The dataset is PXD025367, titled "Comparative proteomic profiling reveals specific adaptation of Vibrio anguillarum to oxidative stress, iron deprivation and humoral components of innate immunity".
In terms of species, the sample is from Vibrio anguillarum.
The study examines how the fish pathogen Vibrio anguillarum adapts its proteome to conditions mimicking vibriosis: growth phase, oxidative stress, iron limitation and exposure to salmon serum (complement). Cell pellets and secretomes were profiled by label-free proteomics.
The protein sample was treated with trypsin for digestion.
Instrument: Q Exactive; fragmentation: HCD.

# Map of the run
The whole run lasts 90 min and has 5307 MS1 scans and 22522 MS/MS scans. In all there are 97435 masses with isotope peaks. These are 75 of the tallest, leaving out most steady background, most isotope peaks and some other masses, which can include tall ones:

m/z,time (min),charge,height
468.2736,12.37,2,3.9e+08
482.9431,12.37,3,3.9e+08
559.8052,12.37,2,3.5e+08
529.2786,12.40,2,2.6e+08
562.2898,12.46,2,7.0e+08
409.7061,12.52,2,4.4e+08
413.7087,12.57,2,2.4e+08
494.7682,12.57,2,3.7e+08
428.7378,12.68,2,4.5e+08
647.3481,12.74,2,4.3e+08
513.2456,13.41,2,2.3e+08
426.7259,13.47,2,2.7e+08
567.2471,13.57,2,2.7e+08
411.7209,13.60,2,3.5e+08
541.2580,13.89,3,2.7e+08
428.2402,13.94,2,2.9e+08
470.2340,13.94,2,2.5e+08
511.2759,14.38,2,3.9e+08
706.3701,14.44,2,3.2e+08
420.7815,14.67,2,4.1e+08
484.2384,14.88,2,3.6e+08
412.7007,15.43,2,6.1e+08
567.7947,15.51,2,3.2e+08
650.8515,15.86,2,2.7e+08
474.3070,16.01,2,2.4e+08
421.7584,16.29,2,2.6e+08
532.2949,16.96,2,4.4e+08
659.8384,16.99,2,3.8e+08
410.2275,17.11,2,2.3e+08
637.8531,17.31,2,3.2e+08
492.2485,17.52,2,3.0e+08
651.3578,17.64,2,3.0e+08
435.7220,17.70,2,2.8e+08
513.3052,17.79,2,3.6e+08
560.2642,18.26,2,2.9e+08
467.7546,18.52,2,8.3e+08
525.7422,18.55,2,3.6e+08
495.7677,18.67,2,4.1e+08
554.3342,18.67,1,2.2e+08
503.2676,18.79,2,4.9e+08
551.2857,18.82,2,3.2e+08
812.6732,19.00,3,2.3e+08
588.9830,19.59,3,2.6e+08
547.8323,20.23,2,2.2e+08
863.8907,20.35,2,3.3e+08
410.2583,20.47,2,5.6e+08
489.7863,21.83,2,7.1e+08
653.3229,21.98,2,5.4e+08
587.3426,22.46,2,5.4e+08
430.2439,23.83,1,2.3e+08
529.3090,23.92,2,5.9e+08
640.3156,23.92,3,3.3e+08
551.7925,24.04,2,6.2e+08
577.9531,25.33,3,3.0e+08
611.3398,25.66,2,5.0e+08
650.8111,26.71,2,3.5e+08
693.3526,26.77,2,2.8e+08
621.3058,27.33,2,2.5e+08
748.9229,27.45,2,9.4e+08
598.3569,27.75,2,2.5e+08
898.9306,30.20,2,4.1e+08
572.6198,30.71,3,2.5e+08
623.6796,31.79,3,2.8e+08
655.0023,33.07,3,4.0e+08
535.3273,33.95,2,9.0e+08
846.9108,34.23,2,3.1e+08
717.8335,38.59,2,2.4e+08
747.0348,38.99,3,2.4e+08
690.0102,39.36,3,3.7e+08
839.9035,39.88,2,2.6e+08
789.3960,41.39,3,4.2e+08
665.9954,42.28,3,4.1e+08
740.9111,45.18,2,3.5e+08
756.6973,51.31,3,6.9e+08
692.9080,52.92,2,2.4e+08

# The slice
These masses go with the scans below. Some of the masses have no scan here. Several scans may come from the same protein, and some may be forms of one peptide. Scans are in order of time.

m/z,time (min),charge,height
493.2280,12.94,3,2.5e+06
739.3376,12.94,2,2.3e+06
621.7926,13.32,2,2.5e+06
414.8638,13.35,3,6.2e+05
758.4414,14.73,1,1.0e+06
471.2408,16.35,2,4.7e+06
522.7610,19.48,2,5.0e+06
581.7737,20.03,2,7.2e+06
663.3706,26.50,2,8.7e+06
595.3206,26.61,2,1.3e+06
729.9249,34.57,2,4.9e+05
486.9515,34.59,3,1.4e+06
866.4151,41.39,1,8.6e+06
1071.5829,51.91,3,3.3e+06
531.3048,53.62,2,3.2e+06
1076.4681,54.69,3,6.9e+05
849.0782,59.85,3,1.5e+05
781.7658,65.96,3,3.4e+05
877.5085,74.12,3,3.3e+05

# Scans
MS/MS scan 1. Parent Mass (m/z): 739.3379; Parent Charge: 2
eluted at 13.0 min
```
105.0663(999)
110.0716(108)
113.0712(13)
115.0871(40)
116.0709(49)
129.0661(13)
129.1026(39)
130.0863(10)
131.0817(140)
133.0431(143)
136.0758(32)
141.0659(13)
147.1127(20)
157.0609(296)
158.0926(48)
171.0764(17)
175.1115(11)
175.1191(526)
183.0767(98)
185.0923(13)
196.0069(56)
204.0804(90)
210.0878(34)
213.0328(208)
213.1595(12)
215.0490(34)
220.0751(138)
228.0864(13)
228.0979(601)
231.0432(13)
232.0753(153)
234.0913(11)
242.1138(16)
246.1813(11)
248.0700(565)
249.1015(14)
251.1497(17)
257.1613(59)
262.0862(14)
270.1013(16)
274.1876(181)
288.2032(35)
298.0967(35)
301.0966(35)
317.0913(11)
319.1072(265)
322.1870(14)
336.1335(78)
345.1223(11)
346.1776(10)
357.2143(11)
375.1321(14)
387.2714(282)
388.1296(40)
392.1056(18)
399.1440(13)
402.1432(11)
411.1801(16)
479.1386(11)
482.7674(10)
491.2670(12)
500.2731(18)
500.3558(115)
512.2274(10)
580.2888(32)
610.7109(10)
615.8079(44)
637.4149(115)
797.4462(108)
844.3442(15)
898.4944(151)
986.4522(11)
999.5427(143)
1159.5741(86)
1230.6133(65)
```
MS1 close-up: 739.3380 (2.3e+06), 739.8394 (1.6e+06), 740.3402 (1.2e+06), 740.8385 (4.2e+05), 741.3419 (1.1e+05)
What each peak is: 110.0716: H immonium; 133.0431: C(cam) immonium; 158.0926: y1-17; 175.1191: y1; 204.0804: internal C(cam)A-28; 213.1595: internal IV; 220.0751: a2; 232.0753: internal C(cam)A; 234.0913: internal C(cam)T-28; 248.0700: b2; 251.1497: internal HI; 257.1613: y2-17; 262.0862: internal C(cam)T; 270.1013: internal C(cam)H-28; 274.1876: y2; 298.0967: internal C(cam)H; 301.0966: b3-18; 319.1072: b3; 387.2714: y3; 392.1056: internal C(cam)AC(cam); 399.1440: internal TC(cam)H; 411.1801: internal C(cam)HI; 479.1386: b4; 491.2670: y8-18^2; 500.2731: y8^2; 500.3558: y4; 512.2274: internal TC(cam)HI; 580.2888: y9^2; 615.8079: y10^2; 637.4149: y5; 797.4462: y6; 898.4944: y7; 999.5427: y8; 1159.5741: y9; 1230.6133: y10
Best candidate: SC(cam)AC(cam)TTC(cam)HIIVR
Reliability: 99%
Protein: 2Fe-2S ferredoxin (fdx, A0A191W224)

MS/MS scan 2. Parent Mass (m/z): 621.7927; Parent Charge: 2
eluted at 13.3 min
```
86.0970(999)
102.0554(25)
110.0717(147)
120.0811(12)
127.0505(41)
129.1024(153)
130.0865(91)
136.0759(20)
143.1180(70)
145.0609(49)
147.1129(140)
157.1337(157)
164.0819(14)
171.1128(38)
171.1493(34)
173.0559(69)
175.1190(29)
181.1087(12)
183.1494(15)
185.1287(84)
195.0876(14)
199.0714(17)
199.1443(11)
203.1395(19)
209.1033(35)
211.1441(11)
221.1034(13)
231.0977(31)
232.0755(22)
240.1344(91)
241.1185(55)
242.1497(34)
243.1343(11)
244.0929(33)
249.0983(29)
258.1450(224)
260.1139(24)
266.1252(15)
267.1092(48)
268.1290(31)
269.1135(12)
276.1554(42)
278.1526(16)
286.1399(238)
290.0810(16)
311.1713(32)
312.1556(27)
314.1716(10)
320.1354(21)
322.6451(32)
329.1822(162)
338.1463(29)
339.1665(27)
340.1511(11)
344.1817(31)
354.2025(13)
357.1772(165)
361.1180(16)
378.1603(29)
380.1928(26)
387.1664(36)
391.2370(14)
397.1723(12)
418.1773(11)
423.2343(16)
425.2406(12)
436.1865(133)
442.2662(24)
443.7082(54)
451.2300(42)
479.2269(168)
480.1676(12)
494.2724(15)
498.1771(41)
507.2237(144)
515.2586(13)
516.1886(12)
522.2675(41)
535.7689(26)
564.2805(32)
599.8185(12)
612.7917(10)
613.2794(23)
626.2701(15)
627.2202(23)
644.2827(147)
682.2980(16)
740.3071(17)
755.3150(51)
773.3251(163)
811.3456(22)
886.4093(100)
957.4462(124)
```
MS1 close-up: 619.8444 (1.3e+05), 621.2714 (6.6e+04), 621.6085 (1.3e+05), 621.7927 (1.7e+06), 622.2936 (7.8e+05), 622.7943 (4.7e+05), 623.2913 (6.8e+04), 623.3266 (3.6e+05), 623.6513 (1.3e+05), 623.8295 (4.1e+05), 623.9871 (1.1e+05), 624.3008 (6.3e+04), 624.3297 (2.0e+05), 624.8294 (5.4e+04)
What each peak is: 86.0970: L/I immonium; 102.0554: E immonium; 110.0717: H immonium; 129.1024: y1-18; 130.0865: y1-17; 143.1180: internal GI-28; 145.0609: a2; 147.1129: y1; 157.1337: internal IA-28; 171.1128: internal GI; 173.0559: b2; 181.1087: internal HA-28; 185.1287: internal IA; 209.1033: internal HA; 232.0755: internal AC(cam); 242.1497: internal GIA; 243.1343: internal IE; 249.0983: internal EH-18; 258.1450: a3; 267.1092: internal EH; 268.1290: b3-18; 269.1135: b3-17; 276.1554: y2; 286.1399: b3; 290.0810: internal C(cam)E; 314.1716: internal AIE; 320.1354: internal EHA-18; 322.6451: y5^2; 329.1822: a4; 338.1463: internal EHA; 339.1665: b4-18; 340.1511: b4-17; 357.1772: b4; 361.1180: internal AC(cam)E; 378.1603: y6-18^2; 380.1928: internal IEH; 387.1664: y6^2; 418.1773: y3-18; 436.1865: y3; 443.7082: y7^2; 451.2300: internal AIEH; 479.2269: y8^2; 498.1771: internal EHAC(cam); 507.2237: y4; 535.7689: y9^2; 564.2805: y10^2; 612.7917: p-18^2; 613.2794: p-17^2; 626.2701: y5-18; 644.2827: y5; 755.3150: y6-18; 773.3251: y6; 886.4093: y7; 957.4462: y8
Best candidate: N(deam)GIAIEHAC(cam)EK
Reliability: 99%
Protein: 2Fe-2S ferredoxin (fdx, A0A191W224)

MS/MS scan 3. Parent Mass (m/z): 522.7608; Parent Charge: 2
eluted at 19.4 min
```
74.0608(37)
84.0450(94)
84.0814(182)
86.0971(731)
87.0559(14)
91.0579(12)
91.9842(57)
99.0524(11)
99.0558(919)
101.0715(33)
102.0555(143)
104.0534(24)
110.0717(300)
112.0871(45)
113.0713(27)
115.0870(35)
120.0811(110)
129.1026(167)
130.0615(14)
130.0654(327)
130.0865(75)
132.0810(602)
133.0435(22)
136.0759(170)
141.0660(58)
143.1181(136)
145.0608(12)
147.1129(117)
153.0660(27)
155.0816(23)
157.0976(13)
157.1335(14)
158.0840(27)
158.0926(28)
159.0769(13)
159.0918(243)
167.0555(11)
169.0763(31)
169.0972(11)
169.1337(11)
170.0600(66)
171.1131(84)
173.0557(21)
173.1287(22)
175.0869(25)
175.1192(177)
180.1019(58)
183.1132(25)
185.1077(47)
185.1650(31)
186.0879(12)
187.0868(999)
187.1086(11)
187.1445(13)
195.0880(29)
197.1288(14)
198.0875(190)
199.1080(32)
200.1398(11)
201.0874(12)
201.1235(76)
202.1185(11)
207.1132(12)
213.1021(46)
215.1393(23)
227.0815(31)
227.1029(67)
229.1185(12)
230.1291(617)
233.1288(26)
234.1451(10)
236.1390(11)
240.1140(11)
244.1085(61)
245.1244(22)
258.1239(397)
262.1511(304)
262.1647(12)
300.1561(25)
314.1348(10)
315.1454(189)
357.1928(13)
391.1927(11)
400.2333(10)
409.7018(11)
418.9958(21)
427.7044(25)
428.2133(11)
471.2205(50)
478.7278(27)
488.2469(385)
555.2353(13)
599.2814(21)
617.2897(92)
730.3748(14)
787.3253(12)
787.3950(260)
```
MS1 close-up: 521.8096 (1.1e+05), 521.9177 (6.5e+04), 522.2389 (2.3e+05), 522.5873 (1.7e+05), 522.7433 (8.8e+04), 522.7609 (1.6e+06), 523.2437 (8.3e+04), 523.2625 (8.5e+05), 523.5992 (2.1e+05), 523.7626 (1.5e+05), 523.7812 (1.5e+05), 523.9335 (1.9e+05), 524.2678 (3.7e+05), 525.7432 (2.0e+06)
What each peak is: 84.0450: E-18 immonium; 86.0971: L/I immonium; 102.0555: E immonium; 112.0871: R-17 immonium; 158.0926: y1-17; 159.0918: W immonium; 175.1192: y1; 230.1291: a2; 240.1140: b2-18; 245.1244: y2-17; 258.1239: b2; 262.1511: y2; 300.1561: internal GLE; 314.1348: internal PES; 315.1454: b3; 357.1928: internal WGL; 391.1927: y3; 471.2205: y4-17; 478.7278: y8-17^2; 488.2469: y4; 599.2814: y5-18; 617.2897: y5; 730.3748: y6; 787.3950: y7
Best candidate: AWGLEPESR
Reliability: 99%
Protein: 2Fe-2S ferredoxin (fdx, A0A191W224)

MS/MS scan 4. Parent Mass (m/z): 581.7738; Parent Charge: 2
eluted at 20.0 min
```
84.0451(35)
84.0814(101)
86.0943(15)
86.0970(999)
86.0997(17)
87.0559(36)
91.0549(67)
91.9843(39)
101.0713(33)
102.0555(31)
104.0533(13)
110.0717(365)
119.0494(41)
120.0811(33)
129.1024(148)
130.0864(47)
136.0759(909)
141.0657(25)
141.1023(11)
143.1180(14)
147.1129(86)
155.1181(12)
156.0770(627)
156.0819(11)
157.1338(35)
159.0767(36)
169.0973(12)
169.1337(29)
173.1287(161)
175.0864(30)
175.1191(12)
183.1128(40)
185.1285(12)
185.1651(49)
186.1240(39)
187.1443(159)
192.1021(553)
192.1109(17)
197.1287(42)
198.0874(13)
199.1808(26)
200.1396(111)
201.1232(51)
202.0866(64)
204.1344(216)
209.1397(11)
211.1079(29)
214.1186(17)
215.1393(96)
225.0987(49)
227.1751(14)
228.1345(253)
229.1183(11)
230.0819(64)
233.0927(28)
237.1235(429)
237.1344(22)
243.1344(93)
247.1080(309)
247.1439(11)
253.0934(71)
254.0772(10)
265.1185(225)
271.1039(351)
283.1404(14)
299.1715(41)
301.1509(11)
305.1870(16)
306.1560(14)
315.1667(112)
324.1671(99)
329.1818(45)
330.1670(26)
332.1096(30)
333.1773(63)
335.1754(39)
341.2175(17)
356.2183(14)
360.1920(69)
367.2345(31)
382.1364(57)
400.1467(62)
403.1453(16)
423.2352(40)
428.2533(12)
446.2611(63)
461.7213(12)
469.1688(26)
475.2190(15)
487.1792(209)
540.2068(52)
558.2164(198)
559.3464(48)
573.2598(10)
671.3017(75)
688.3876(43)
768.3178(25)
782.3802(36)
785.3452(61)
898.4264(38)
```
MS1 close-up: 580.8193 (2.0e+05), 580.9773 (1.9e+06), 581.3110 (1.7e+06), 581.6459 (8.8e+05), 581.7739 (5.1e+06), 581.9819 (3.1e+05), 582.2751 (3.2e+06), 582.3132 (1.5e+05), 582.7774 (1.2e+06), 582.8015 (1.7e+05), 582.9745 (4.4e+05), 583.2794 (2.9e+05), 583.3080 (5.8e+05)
What each peak is: 84.0451: E-18 immonium; 86.0970: L/I immonium; 87.0559: N immonium; 102.0555: E immonium; 110.0717: H immonium; 136.0759: Y immonium; 141.0657: internal AS-18; 156.0770: y1; 157.1338: internal LA-28; 159.0767: internal AS; 185.1285: internal LA; 187.1443: internal TL-28; 197.1287: internal TL-18; 200.1396: internal LN-28; 215.1393: internal TL; 228.1345: internal LN; 237.1235: a2; 247.1080: b2-18; 253.0934: y2-18; 265.1185: b2; 271.1039: y2; 299.1715: internal NLA; 329.1818: internal TLN; 332.1096: internal SED; 341.2175: internal LNL; 360.1920: b3-18; 382.1364: y3-18; 400.1467: y3; 403.1453: internal ASED; 469.1688: y4-18; 475.2190: b4-17; 487.1792: y4; 540.2068: y5-18; 558.2164: y5; 573.2598: p-17^2; 671.3017: y6; 768.3178: y7-17; 785.3452: y7; 898.4264: y8
Best candidate: YTLNLASEDH
Reliability: 99%
Protein: 2Fe-2S ferredoxin (fdx, A0A191W224)
Probable second peptide in the scan: VSHVSTGGGASLELLEGK/3 at m/z 580.98, with 147.1129: y1; 204.1344: y2; 324.1671: b3; 333.1773: y3; 423.2352: b4; 446.2611: y4; 559.3464: y5; 688.3876: y6; 782.3802: b9

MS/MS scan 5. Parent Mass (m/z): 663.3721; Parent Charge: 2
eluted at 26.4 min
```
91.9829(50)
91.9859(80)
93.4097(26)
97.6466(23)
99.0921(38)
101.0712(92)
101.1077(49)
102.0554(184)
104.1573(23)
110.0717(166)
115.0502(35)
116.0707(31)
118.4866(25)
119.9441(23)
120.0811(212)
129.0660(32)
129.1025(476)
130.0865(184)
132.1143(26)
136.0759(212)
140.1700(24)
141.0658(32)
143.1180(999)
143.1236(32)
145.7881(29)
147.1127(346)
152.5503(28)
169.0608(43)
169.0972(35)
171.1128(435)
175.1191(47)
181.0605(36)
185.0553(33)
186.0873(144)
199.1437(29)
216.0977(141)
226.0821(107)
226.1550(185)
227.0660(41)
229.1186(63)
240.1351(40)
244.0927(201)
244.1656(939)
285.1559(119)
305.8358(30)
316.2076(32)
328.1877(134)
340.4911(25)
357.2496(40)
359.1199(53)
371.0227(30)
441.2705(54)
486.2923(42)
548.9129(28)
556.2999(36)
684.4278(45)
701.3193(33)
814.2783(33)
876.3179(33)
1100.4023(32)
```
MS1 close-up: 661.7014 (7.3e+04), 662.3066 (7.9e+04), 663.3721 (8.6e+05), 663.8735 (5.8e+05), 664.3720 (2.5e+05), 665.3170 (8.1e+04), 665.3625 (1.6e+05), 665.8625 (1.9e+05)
What each peak is: 101.1077: K immonium; 102.0554: E immonium; 129.1025: y1-18; 130.0865: y1-17; 143.1180: a2; 147.1127: y1; 171.1128: b2; 186.0873: internal AN; 199.1437: internal VV; 216.0977: internal NE-28; 226.0821: internal NE-18; 226.1550: y2-18; 229.1186: internal DL; 244.0927: internal NE; 244.1656: y2; 285.1559: b3; 328.1877: internal DLV; 357.2496: y3; 359.1199: internal NED; 441.2705: internal LVVE; 486.2923: y4; 684.4278: y6
Best candidate: VANEDLVVEIPK
Reliability: 99%
Protein: 2Fe-2S ferredoxin (fdx, A0A191W224)

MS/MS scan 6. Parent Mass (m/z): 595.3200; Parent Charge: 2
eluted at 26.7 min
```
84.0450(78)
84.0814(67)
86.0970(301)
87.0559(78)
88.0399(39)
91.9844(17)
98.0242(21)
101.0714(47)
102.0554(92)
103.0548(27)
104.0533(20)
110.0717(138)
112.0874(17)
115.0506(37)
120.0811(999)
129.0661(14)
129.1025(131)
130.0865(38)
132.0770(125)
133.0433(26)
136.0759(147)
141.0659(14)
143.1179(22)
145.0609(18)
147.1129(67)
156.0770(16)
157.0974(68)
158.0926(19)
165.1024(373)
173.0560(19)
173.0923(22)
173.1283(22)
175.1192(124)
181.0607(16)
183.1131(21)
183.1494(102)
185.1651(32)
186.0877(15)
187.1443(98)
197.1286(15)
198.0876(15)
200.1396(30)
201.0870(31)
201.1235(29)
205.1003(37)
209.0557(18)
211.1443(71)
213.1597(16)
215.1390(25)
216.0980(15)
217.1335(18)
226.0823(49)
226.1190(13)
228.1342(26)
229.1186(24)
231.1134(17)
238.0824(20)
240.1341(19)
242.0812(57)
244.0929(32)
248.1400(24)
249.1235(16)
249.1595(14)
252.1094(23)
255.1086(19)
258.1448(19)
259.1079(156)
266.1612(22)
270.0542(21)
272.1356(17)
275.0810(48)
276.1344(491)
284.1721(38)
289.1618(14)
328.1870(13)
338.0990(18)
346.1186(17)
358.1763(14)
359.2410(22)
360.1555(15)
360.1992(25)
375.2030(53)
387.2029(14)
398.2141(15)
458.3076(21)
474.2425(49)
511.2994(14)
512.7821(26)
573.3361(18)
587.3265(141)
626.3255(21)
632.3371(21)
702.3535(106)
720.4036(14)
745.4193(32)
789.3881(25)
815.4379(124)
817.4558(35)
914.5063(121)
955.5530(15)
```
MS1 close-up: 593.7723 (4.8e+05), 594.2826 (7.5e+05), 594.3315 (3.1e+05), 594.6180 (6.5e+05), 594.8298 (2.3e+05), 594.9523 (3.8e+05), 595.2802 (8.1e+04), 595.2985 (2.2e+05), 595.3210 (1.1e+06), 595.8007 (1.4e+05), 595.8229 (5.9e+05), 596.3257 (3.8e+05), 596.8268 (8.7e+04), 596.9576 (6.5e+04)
What each peak is: 84.0450: Q-17 immonium; 86.0970: L/I immonium; 87.0559: N immonium; 88.0399: D immonium; 101.0714: Q immonium; 112.0874: R-17 immonium; 120.0811: F immonium; 158.0926: y1-17; 175.1192: y1; 185.1651: internal VL-28; 186.0877: internal NA; 200.1396: internal QV-28; 201.1235: internal LD-28; 213.1597: internal VL; 228.1342: internal QV; 229.1186: internal LD; 248.1400: a2; 259.1079: b2-17; 272.1356: y2-17; 276.1344: b2; 289.1618: y2; 328.1870: internal VLD; 358.1763: b3-17; 360.1992: y3; 375.2030: b3; 474.2425: y4; 512.7821: y9-18^2; 587.3265: y5; 702.3535: y6; 815.4379: y7; 914.5063: y8
Best candidate: FQVLDLNANR
Reliability: 99%
Protein: Histidinol-phosphate aminotransferase (hisC, A0AAW4ATK1)
Probable second peptide in the scan: ENEPFDVALR/2 at m/z 595.30, with 244.0929: b2; 359.2410: y3; 458.3076: y4; 573.3361: y5; 720.4036: y6; 817.4558: y7

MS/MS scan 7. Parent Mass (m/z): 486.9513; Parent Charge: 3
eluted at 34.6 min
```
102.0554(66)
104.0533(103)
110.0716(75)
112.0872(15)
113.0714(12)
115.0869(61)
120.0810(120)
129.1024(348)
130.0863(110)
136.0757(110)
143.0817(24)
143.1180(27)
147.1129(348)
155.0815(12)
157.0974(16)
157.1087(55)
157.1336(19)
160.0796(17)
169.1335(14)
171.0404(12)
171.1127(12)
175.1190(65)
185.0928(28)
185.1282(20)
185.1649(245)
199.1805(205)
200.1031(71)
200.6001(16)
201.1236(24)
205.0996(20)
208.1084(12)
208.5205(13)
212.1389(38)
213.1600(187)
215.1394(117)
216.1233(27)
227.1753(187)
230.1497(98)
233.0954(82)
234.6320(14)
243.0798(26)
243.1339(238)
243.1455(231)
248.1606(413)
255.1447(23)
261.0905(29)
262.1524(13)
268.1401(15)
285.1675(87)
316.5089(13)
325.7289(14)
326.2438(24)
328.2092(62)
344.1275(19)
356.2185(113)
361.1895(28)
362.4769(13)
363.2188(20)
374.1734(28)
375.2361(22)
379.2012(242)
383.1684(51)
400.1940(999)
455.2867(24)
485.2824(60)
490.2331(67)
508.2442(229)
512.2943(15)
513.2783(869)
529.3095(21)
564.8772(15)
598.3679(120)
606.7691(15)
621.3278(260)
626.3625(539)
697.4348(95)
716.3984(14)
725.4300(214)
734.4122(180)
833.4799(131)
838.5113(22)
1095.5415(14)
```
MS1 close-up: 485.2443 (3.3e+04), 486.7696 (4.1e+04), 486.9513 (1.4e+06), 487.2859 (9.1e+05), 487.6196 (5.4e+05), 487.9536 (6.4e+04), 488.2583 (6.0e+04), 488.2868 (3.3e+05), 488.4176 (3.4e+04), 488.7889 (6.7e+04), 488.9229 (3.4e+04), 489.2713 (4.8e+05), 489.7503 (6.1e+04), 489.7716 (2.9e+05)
What each peak is: 102.0554: E immonium; 104.0533: M immonium; 112.0872: R-17 immonium; 129.1024: y1-18; 130.0863: y1-17; 147.1129: y1; 185.1649: internal IV-28; 199.1805: internal II-28; 200.6001: b3^2; 205.0996: internal MT-28; 213.1600: internal IV; 215.1394: internal LE-28; 227.1753: internal II; 230.1497: y2-18; 233.0954: internal MT; 243.0798: internal EM-18; 243.1339: internal LE; 248.1606: y2; 261.0905: internal EM; 268.1401: b2-17; 285.1675: b2; 326.2438: internal IIV; 356.2185: internal LLE; 361.1895: y3-18; 363.2188: b6^2; 374.1734: internal LEM; 379.2012: y3; 383.1684: b3-17; 400.1940: b3; 455.2867: internal VLLE; 485.2824: a4; 490.2331: y4-18; 508.2442: y4; 513.2783: b4; 598.3679: a5; 621.3278: y5; 626.3625: b5; 697.4348: a6; 716.3984: y6-18; 725.4300: b6; 734.4122: y6; 833.4799: y7; 838.5113: b7
Best candidate: RQDIIVLLEMTK
Reliability: 99%
Protein: Histidinol-phosphate aminotransferase (hisC, A0AAW4ATK1)

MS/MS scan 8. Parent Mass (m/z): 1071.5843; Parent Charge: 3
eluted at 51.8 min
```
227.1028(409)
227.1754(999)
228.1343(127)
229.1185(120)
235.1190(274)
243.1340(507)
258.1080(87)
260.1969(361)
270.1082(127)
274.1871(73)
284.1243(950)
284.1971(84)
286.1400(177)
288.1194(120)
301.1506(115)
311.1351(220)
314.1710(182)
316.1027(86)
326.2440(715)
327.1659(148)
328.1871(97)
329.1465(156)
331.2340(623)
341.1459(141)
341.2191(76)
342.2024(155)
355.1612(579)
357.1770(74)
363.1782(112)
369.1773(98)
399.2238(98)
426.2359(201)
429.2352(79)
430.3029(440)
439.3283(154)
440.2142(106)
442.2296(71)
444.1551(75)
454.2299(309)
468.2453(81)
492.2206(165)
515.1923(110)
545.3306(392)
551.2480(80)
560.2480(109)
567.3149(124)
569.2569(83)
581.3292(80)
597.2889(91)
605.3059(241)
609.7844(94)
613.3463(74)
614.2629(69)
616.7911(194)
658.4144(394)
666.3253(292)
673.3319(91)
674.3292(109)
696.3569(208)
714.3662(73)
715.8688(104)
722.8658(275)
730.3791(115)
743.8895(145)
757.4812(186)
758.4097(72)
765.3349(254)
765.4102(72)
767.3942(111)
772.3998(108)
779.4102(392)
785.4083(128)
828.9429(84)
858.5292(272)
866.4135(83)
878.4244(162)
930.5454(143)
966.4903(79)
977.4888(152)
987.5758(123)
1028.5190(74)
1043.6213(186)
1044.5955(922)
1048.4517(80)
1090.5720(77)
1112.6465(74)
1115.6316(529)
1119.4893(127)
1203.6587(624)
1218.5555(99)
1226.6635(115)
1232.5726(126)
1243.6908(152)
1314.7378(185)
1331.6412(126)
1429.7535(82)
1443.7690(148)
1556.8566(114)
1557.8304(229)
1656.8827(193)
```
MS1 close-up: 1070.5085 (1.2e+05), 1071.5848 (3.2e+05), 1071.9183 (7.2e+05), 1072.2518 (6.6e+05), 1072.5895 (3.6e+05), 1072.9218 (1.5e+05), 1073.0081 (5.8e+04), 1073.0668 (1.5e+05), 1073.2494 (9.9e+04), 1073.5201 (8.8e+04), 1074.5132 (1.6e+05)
What each peak is: 227.1028: internal PE; 227.1754: b2; 228.1343: internal GAV; 229.1185: internal LD; 235.1190: internal PH; 243.1340: internal EL; 258.1080: internal QE; 260.1969: y2; 270.1082: internal GET-18; 284.1243: internal PEG; 284.1971: internal AVL; 286.1400: internal DVA; 288.1194: internal GET; 311.1351: internal EAQ-18; 314.1710: internal LEA; 326.2440: b3; 328.1871: internal VLD; 329.1465: internal EAQ; 331.2340: y3; 341.2191: internal GAVL; 342.2024: internal VLE; 355.1612: internal PEGA; 357.1770: internal EGAV; 363.1782: internal PHQ; 399.2238: internal LDVA; 429.2352: internal TVLD; 430.3029: y4; 439.3283: b4; 442.2296: internal LEAQ; 444.1551: internal C(cam)PEG; 454.2299: internal PEGAV; 492.2206: internal PHQE; 545.3306: y5; 567.3149: internal PEGAVL; 605.3059: internal PHQEL; 613.3463: y12-18^2; 658.4144: y6; 743.8895: b13^2; 757.4812: y7; 765.3349: internal PHQELC(cam); 779.4102: b14^2; 828.9429: b15^2; 858.5292: y8; 930.5454: b8; 987.5758: y9; 1043.6213: b9; 1044.5955: y10; 1115.6316: y11; 1203.6587: b10; 1226.6635: y12-17; 1243.6908: y12; 1314.7378: y13; 1429.7535: b12; 1443.7690: y14; 1556.8566: y15; 1656.8827: b15
Best candidate: IIVLPHQELC(cam)PEGAVLEAQAGETVLDVALK
Reliability: 99%
Protein: 2Fe-2S ferredoxin (fdx, A0A191W224)

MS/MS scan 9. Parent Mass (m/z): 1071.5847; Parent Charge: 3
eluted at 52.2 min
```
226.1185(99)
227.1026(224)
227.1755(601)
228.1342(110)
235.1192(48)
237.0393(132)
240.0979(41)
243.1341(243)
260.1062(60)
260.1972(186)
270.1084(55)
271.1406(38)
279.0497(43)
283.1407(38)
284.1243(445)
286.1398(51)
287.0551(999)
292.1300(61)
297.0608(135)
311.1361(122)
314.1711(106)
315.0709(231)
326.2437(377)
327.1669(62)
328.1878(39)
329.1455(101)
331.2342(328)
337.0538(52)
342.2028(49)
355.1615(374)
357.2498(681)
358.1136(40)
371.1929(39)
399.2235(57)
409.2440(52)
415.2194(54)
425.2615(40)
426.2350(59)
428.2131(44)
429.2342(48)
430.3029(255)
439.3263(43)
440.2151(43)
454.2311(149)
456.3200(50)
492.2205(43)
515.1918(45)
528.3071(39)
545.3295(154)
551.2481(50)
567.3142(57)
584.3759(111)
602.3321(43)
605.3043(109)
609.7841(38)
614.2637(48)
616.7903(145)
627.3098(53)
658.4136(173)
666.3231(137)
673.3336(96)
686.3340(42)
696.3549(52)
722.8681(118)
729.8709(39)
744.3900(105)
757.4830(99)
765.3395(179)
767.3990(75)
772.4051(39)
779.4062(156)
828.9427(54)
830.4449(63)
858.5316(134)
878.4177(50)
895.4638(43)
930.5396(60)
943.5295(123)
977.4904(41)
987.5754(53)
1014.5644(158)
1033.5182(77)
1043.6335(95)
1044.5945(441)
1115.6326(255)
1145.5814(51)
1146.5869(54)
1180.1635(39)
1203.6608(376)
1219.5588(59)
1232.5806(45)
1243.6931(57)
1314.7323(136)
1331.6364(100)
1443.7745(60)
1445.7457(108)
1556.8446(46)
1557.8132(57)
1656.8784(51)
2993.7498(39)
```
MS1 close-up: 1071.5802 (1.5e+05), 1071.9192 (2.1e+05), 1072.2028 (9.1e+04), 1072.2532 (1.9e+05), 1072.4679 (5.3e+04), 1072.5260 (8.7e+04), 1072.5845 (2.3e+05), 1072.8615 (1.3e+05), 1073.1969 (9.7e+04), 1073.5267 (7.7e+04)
The same precursor as scan 8 and at about the same time. Shared peaks include that scan's y8, y9, y10, y11, y12, y13, y14 and y15.
What each peak is: 227.1755: b2; 228.1342: internal GAV; 260.1972: y2; 271.1406: internal AQA; 284.1243: internal PEG; 286.1398: internal DVA; 311.1361: internal EAQ-18; 314.1711: internal LEA; 326.2437: b3; 328.1878: internal VLD; 329.1455: internal EAQ; 331.2342: y3; 342.2028: internal VLE; 355.1615: internal PEGA; 371.1929: internal QEL; 399.2235: internal LDVA; 429.2342: internal TVLD; 430.3029: y4; 439.3263: b4; 454.2311: internal PEGAV; 492.2205: internal PHQE; 528.3071: y5-17; 545.3295: y5; 567.3142: internal PEGAVL; 602.3321: b10^2; 605.3043: internal PHQEL; 658.4136: y6; 757.4830: y7; 765.3395: internal PHQELC(cam); 779.4062: b14^2; 828.9427: b15^2; 858.5316: y8; 930.5396: b8; 987.5754: y9; 1043.6335: b9; 1044.5945: y10; 1115.6326: y11; 1203.6608: b10; 1243.6931: y12; 1314.7323: y13; 1443.7745: y14; 1556.8446: y15; 1557.8132: b14; 1656.8784: b15
Best candidate: IIVLPHQELC(cam)PEGAVLEAQAGETVLDVALK
Reliability: 99%
Protein: 2Fe-2S ferredoxin (fdx, A0A191W224)

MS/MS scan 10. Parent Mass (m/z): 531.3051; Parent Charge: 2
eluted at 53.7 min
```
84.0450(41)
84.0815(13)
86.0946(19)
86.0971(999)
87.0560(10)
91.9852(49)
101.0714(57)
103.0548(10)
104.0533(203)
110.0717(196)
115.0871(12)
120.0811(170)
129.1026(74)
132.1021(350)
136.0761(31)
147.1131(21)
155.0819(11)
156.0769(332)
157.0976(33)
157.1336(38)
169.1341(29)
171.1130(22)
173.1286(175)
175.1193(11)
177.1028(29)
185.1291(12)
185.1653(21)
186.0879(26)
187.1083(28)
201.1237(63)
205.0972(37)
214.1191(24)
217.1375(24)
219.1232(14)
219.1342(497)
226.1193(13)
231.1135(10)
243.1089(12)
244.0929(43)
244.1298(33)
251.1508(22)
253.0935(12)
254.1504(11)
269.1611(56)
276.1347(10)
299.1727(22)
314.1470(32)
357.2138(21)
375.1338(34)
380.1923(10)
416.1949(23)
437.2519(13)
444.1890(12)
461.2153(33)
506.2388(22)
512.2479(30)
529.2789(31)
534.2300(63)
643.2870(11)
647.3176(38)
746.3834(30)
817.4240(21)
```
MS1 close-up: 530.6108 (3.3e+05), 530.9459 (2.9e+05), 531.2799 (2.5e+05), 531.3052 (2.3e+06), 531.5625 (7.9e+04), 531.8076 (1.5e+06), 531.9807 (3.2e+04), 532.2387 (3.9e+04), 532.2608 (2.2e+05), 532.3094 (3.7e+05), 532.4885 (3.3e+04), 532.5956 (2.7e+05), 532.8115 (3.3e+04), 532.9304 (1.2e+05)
What each peak is: no ion series assigned
Best candidate: unknown

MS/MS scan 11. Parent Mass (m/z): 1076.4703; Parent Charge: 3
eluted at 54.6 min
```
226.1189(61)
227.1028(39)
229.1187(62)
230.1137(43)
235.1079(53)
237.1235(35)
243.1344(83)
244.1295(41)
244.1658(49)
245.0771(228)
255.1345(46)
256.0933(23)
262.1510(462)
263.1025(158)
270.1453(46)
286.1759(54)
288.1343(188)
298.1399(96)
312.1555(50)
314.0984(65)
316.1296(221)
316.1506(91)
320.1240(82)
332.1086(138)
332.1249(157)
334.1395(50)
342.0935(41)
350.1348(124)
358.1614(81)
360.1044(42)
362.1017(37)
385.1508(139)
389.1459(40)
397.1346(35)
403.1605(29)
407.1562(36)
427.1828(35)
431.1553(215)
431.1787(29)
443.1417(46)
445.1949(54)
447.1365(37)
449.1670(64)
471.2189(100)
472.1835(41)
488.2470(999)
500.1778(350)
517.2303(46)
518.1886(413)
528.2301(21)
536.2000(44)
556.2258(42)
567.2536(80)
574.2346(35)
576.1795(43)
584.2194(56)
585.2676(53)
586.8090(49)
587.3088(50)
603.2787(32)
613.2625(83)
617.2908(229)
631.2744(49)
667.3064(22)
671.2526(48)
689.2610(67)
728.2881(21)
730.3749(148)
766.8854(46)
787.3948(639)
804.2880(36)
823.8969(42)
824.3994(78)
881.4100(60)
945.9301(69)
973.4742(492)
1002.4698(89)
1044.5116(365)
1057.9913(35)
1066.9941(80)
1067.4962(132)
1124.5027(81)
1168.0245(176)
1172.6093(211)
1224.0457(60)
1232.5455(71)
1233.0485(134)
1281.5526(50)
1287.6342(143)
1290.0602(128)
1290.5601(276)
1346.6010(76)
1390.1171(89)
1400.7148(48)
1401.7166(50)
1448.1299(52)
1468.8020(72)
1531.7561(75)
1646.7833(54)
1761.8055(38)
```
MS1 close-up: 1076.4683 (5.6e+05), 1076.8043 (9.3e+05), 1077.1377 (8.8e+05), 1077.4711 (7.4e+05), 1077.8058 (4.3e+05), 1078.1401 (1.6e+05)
Relative to scan 3, the neutral mass is about 2182.88 Da heavier. Shared peaks include that scan's y2, y4, y5, y6 and y7.
What each peak is: 227.1028: internal EP; 229.1187: internal LD; 235.1079: internal FD-28; 243.1344: internal EL; 244.1295: internal DK; 245.0771: internal DE; 262.1510: y2; 263.1025: internal FD; 298.1399: internal DSL-18; 314.0984: internal DES-18; 316.1296: b3-18; 316.1506: internal DSL; 320.1240: internal GFD; 332.1086: internal DES; 332.1249: internal FDS-18; 334.1395: b3; 342.0935: internal EDD-18; 350.1348: internal FDS; 358.1614: internal LDE; 360.1044: internal EDD; 362.1017: internal DDM; 407.1562: internal GFDS; 431.1553: b4-18; 431.1787: internal DSLD; 445.1949: internal SLDE; 447.1365: internal DESD; 449.1670: b4; 471.2189: y4-17; 488.2470: y4; 518.1886: b5-18; 536.2000: b5; 586.8090: y10^2; 587.3088: y10^2 M+1; 617.2908: y5; 631.2744: b6-18; 730.3749: y6; 787.3948: y7; 823.8969: y14^2; 824.3994: y14^2 M+1; 881.4100: y15^2; 945.9301: y16^2; 973.4742: y8; 1002.4698: y17^2; 1044.5116: y9; 1057.9913: y18-18^2; 1066.9941: y18^2; 1067.4962: y18^2 M+1; 1124.5027: y19^2; 1168.0245: y20^2; 1172.6093: y10; 1232.5455: y21^2; 1233.0485: y21^2 M+1; 1281.5526: y22-17^2; 1287.6342: y11; 1290.0602: y22^2; 1290.5601: y22^2 M+1; 1346.6010: y23^2; 1390.1171: y24^2; 1400.7148: y12; 1401.7166: y12 M+1; 1531.7561: y13; 1646.7833: y14; 1761.8055: y15
Best candidate: EGFDSLDESDELEDDMLDKAWGLEPESR
Reliability: 99%
Protein: 2Fe-2S ferredoxin (fdx, A0A191W224)

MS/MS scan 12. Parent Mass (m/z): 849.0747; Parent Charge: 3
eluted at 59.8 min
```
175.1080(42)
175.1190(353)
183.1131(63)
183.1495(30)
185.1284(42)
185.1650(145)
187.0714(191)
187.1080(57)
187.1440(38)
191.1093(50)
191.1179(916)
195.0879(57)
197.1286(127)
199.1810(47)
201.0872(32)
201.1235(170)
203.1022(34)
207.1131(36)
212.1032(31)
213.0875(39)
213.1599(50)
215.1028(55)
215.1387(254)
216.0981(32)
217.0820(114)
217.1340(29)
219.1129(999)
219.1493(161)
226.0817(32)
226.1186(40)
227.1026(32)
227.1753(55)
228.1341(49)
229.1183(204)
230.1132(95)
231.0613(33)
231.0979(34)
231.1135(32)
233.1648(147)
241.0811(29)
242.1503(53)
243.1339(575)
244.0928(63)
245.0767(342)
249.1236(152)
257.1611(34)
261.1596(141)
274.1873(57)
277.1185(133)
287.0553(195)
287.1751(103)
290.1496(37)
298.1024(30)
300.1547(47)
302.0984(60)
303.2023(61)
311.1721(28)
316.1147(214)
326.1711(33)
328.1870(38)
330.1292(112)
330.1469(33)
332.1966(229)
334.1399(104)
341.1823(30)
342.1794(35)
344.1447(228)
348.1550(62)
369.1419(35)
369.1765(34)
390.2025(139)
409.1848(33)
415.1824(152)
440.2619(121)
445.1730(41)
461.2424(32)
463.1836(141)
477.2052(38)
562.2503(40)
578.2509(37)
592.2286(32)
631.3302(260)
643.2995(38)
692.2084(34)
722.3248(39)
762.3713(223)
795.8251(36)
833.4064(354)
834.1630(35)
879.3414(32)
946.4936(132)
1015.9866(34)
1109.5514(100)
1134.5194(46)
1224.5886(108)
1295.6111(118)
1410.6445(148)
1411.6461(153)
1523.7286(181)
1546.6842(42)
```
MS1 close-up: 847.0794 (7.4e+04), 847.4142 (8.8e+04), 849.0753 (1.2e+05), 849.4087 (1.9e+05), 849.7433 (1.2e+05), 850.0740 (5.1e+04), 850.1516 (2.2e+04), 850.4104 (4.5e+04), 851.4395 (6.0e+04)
What each peak is: 175.1190: y1; 191.1179: a2; 219.1129: b2; 257.1611: y2-17; 274.1873: y2; 298.1024: internal ADE-18; 300.1547: internal LDA; 302.0984: internal DAD; 316.1147: internal ADE; 328.1870: internal VLD; 330.1469: internal EFA-18; 332.1966: b3; 334.1399: internal FAD; 344.1447: internal DEV; 348.1550: internal EFA; 390.2025: internal FLE; 415.1824: internal ADEV; 461.2424: b4; 463.1836: internal EFAD; 631.3302: y5; 762.3713: y6; 833.4064: y7; 946.4936: y8; 1109.5514: y9; 1224.5886: y10; 1295.6111: y11; 1410.6445: y12; 1411.6461: y12 M+1; 1523.7286: y13
Best candidate: AFLEFADEVLDADYIAMGHYVR
Reliability: 99%
Protein: tRNA-specific 2-thiouridylase MnmA (mnmA, A0AAW4BB96)

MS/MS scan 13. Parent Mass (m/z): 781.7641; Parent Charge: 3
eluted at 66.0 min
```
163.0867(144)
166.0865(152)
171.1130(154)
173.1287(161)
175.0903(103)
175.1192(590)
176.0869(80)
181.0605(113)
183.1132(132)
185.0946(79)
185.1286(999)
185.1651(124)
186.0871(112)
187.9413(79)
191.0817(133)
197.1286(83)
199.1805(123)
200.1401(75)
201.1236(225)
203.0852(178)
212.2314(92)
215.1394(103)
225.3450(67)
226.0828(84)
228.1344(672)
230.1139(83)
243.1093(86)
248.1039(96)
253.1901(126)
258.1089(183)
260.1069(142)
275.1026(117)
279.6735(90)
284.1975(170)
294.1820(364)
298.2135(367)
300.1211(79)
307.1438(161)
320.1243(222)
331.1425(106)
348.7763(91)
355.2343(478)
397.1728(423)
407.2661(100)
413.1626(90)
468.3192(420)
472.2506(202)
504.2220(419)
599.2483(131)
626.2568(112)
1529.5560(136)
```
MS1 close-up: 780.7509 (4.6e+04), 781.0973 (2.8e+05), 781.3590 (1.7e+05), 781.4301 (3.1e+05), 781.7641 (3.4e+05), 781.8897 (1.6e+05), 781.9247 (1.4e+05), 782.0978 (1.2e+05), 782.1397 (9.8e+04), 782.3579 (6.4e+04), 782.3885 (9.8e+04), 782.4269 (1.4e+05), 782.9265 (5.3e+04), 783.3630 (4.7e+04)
What each peak is: no ion series assigned
Best candidate: unknown

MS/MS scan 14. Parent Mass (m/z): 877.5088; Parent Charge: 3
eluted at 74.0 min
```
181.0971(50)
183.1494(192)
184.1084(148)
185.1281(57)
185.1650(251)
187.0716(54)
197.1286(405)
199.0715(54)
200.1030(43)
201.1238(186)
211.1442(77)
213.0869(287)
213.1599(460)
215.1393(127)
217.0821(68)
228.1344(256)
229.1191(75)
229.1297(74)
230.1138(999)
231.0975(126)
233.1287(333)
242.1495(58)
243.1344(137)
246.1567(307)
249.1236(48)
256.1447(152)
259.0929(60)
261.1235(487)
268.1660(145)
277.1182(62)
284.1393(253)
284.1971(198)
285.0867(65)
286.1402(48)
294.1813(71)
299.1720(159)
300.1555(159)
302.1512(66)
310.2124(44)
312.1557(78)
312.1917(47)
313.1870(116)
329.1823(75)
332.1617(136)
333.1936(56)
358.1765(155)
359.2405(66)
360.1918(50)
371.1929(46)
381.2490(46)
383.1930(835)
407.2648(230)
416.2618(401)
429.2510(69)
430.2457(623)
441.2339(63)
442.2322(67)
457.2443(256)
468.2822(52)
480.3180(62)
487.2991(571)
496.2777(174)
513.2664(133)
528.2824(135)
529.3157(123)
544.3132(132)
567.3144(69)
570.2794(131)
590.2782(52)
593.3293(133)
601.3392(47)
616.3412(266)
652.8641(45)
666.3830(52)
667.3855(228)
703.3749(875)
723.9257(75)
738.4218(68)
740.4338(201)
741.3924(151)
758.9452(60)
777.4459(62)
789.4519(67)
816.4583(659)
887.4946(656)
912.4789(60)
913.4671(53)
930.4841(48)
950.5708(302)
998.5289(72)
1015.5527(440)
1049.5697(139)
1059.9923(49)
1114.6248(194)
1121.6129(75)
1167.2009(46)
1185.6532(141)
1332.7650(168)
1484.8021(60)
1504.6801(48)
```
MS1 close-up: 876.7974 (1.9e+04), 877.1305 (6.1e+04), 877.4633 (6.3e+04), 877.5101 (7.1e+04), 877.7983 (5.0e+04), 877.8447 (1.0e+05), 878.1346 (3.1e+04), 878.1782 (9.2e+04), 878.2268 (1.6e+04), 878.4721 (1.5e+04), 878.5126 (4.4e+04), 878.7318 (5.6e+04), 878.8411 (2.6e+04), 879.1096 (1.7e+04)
What each peak is: 185.1650: a2; 213.1599: b2; 229.1297: y2-17; 242.1495: internal AGL; 246.1567: y2; 268.1660: internal PVA; 284.1971: b3; 286.1402: internal VAD; 294.1813: internal PVP; 299.1720: internal AVQ; 300.1555: internal ADI; 310.2124: internal VPI; 313.1870: internal QAL; 332.1617: internal APY; 358.1765: internal PYP; 359.2405: y3; 360.1918: internal YPV; 371.1929: internal ADIA; 381.2490: b4; 383.1930: internal PVAD; 407.2648: internal PVPI; 416.2618: y4; 457.2443: internal PYPV; 487.2991: y5; 496.2777: internal PVADI; 544.3132: b5; 567.3144: internal PVADIA; 593.3293: y12^2; 616.3412: y6; 667.3855: internal PYPVPI; 703.3749: y7; 740.4338: b7; 816.4583: y8; 887.4946: y9; 950.5708: b9; 998.5289: y10-17; 1015.5527: y10; 1114.6248: y11; 1185.6532: y12; 1332.7650: b13; 1484.8021: y15
Best candidate: VIAPYPVPIPVADIAVQALSEAGLAR
Reliability: 99%
Protein: Histidinol-phosphate aminotransferase (hisC, A0AAW4ATK1)

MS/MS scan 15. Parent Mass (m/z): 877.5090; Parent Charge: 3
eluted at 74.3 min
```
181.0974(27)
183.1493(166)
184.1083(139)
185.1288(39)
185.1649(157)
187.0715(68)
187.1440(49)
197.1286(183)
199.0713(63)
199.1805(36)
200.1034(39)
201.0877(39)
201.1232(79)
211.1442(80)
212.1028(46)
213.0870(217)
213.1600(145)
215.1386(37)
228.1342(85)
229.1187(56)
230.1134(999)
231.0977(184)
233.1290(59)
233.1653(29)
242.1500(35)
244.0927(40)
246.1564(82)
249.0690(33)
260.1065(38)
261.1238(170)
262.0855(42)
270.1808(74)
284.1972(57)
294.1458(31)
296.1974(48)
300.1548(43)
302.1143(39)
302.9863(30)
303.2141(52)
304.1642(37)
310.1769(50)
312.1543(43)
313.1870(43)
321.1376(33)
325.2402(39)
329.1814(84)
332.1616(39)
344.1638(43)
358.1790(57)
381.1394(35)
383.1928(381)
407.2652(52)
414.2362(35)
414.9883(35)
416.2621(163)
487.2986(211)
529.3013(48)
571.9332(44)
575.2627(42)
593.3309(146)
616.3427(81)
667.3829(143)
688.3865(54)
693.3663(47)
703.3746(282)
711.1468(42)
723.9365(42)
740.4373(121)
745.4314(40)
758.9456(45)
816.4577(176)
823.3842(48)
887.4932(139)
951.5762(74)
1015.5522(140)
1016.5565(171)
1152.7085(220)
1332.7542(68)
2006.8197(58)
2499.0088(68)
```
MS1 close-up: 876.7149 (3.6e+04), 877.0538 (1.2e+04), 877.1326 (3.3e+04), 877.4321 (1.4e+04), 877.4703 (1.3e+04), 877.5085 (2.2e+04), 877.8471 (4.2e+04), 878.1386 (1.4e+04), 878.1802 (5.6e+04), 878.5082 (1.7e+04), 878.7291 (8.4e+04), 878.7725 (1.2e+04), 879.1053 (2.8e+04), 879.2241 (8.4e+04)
The same precursor as scan 14 and at about the same time. The peaks in common include scan 14's y4, y5, y6, y7, y8, y9, y10 and y12^2.
What each peak is: 185.1649: a2; 213.1600: b2; 242.1500: internal AGL; 246.1564: y2; 284.1972: b3; 300.1548: internal ADI; 313.1870: internal QAL; 332.1616: internal APY; 358.1790: internal PYP; 383.1928: internal PVAD; 407.2652: internal PVPI; 416.2621: y4; 487.2986: y5; 593.3309: y12^2; 616.3427: y6; 667.3829: internal PYPVPI; 703.3746: y7; 740.4373: b7; 816.4577: y8; 887.4932: y9; 1015.5522: y10; 1016.5565: y10 M+1; 1332.7542: b13
Best candidate: VIAPYPVPIPVADIAVQALSEAGLAR
Reliability: 99%
Protein: Histidinol-phosphate aminotransferase (hisC, A0AAW4ATK1)

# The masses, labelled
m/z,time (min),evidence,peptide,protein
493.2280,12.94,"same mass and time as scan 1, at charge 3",SC(cam)AC(cam)TTC(cam)HIIVR,fdx
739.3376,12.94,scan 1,SC(cam)AC(cam)TTC(cam)HIIVR,fdx
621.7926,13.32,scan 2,N(deam)GIAIEHAC(cam)EK,fdx
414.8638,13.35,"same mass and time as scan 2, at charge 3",N(deam)GIAIEHAC(cam)EK,fdx
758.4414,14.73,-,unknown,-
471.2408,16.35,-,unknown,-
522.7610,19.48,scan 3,AWGLEPESR,fdx
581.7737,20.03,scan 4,YTLNLASEDH,fdx
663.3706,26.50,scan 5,VANEDLVVEIPK,fdx
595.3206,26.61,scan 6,FQVLDLNANR,hisC
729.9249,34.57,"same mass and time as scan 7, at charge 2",RQDIIVLLEMTK,hisC
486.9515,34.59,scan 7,RQDIIVLLEMTK,hisC
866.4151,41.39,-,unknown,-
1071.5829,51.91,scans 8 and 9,IIVLPHQELC(cam)PEGAVLEAQAGETVLDVALK,fdx
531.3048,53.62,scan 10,unknown,-
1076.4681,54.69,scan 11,EGFDSLDESDELEDDMLDKAWGLEPESR,fdx
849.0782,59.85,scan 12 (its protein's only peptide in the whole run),AFLEFADEVLDADYIAMGHYVR,mnmA (rests on one peptide)
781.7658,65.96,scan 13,unknown,-
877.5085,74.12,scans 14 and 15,VIAPYPVPIPVADIAVQALSEAGLAR,hisC

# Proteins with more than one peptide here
- Scans 1, 2, 3, 4, 5, 8, 9 and 11: 7 peptides of 2Fe-2S ferredoxin (fdx, A0A191W224). These scans cover residues 4-84 and 91-112 of its 112 residues.
- Scans 6, 7, 14 and 15: 3 peptides of Histidinol-phosphate aminotransferase (hisC, A0AAW4ATK1). These scans cover residues 160-171, 234-259 and 262-271 of its 346 residues.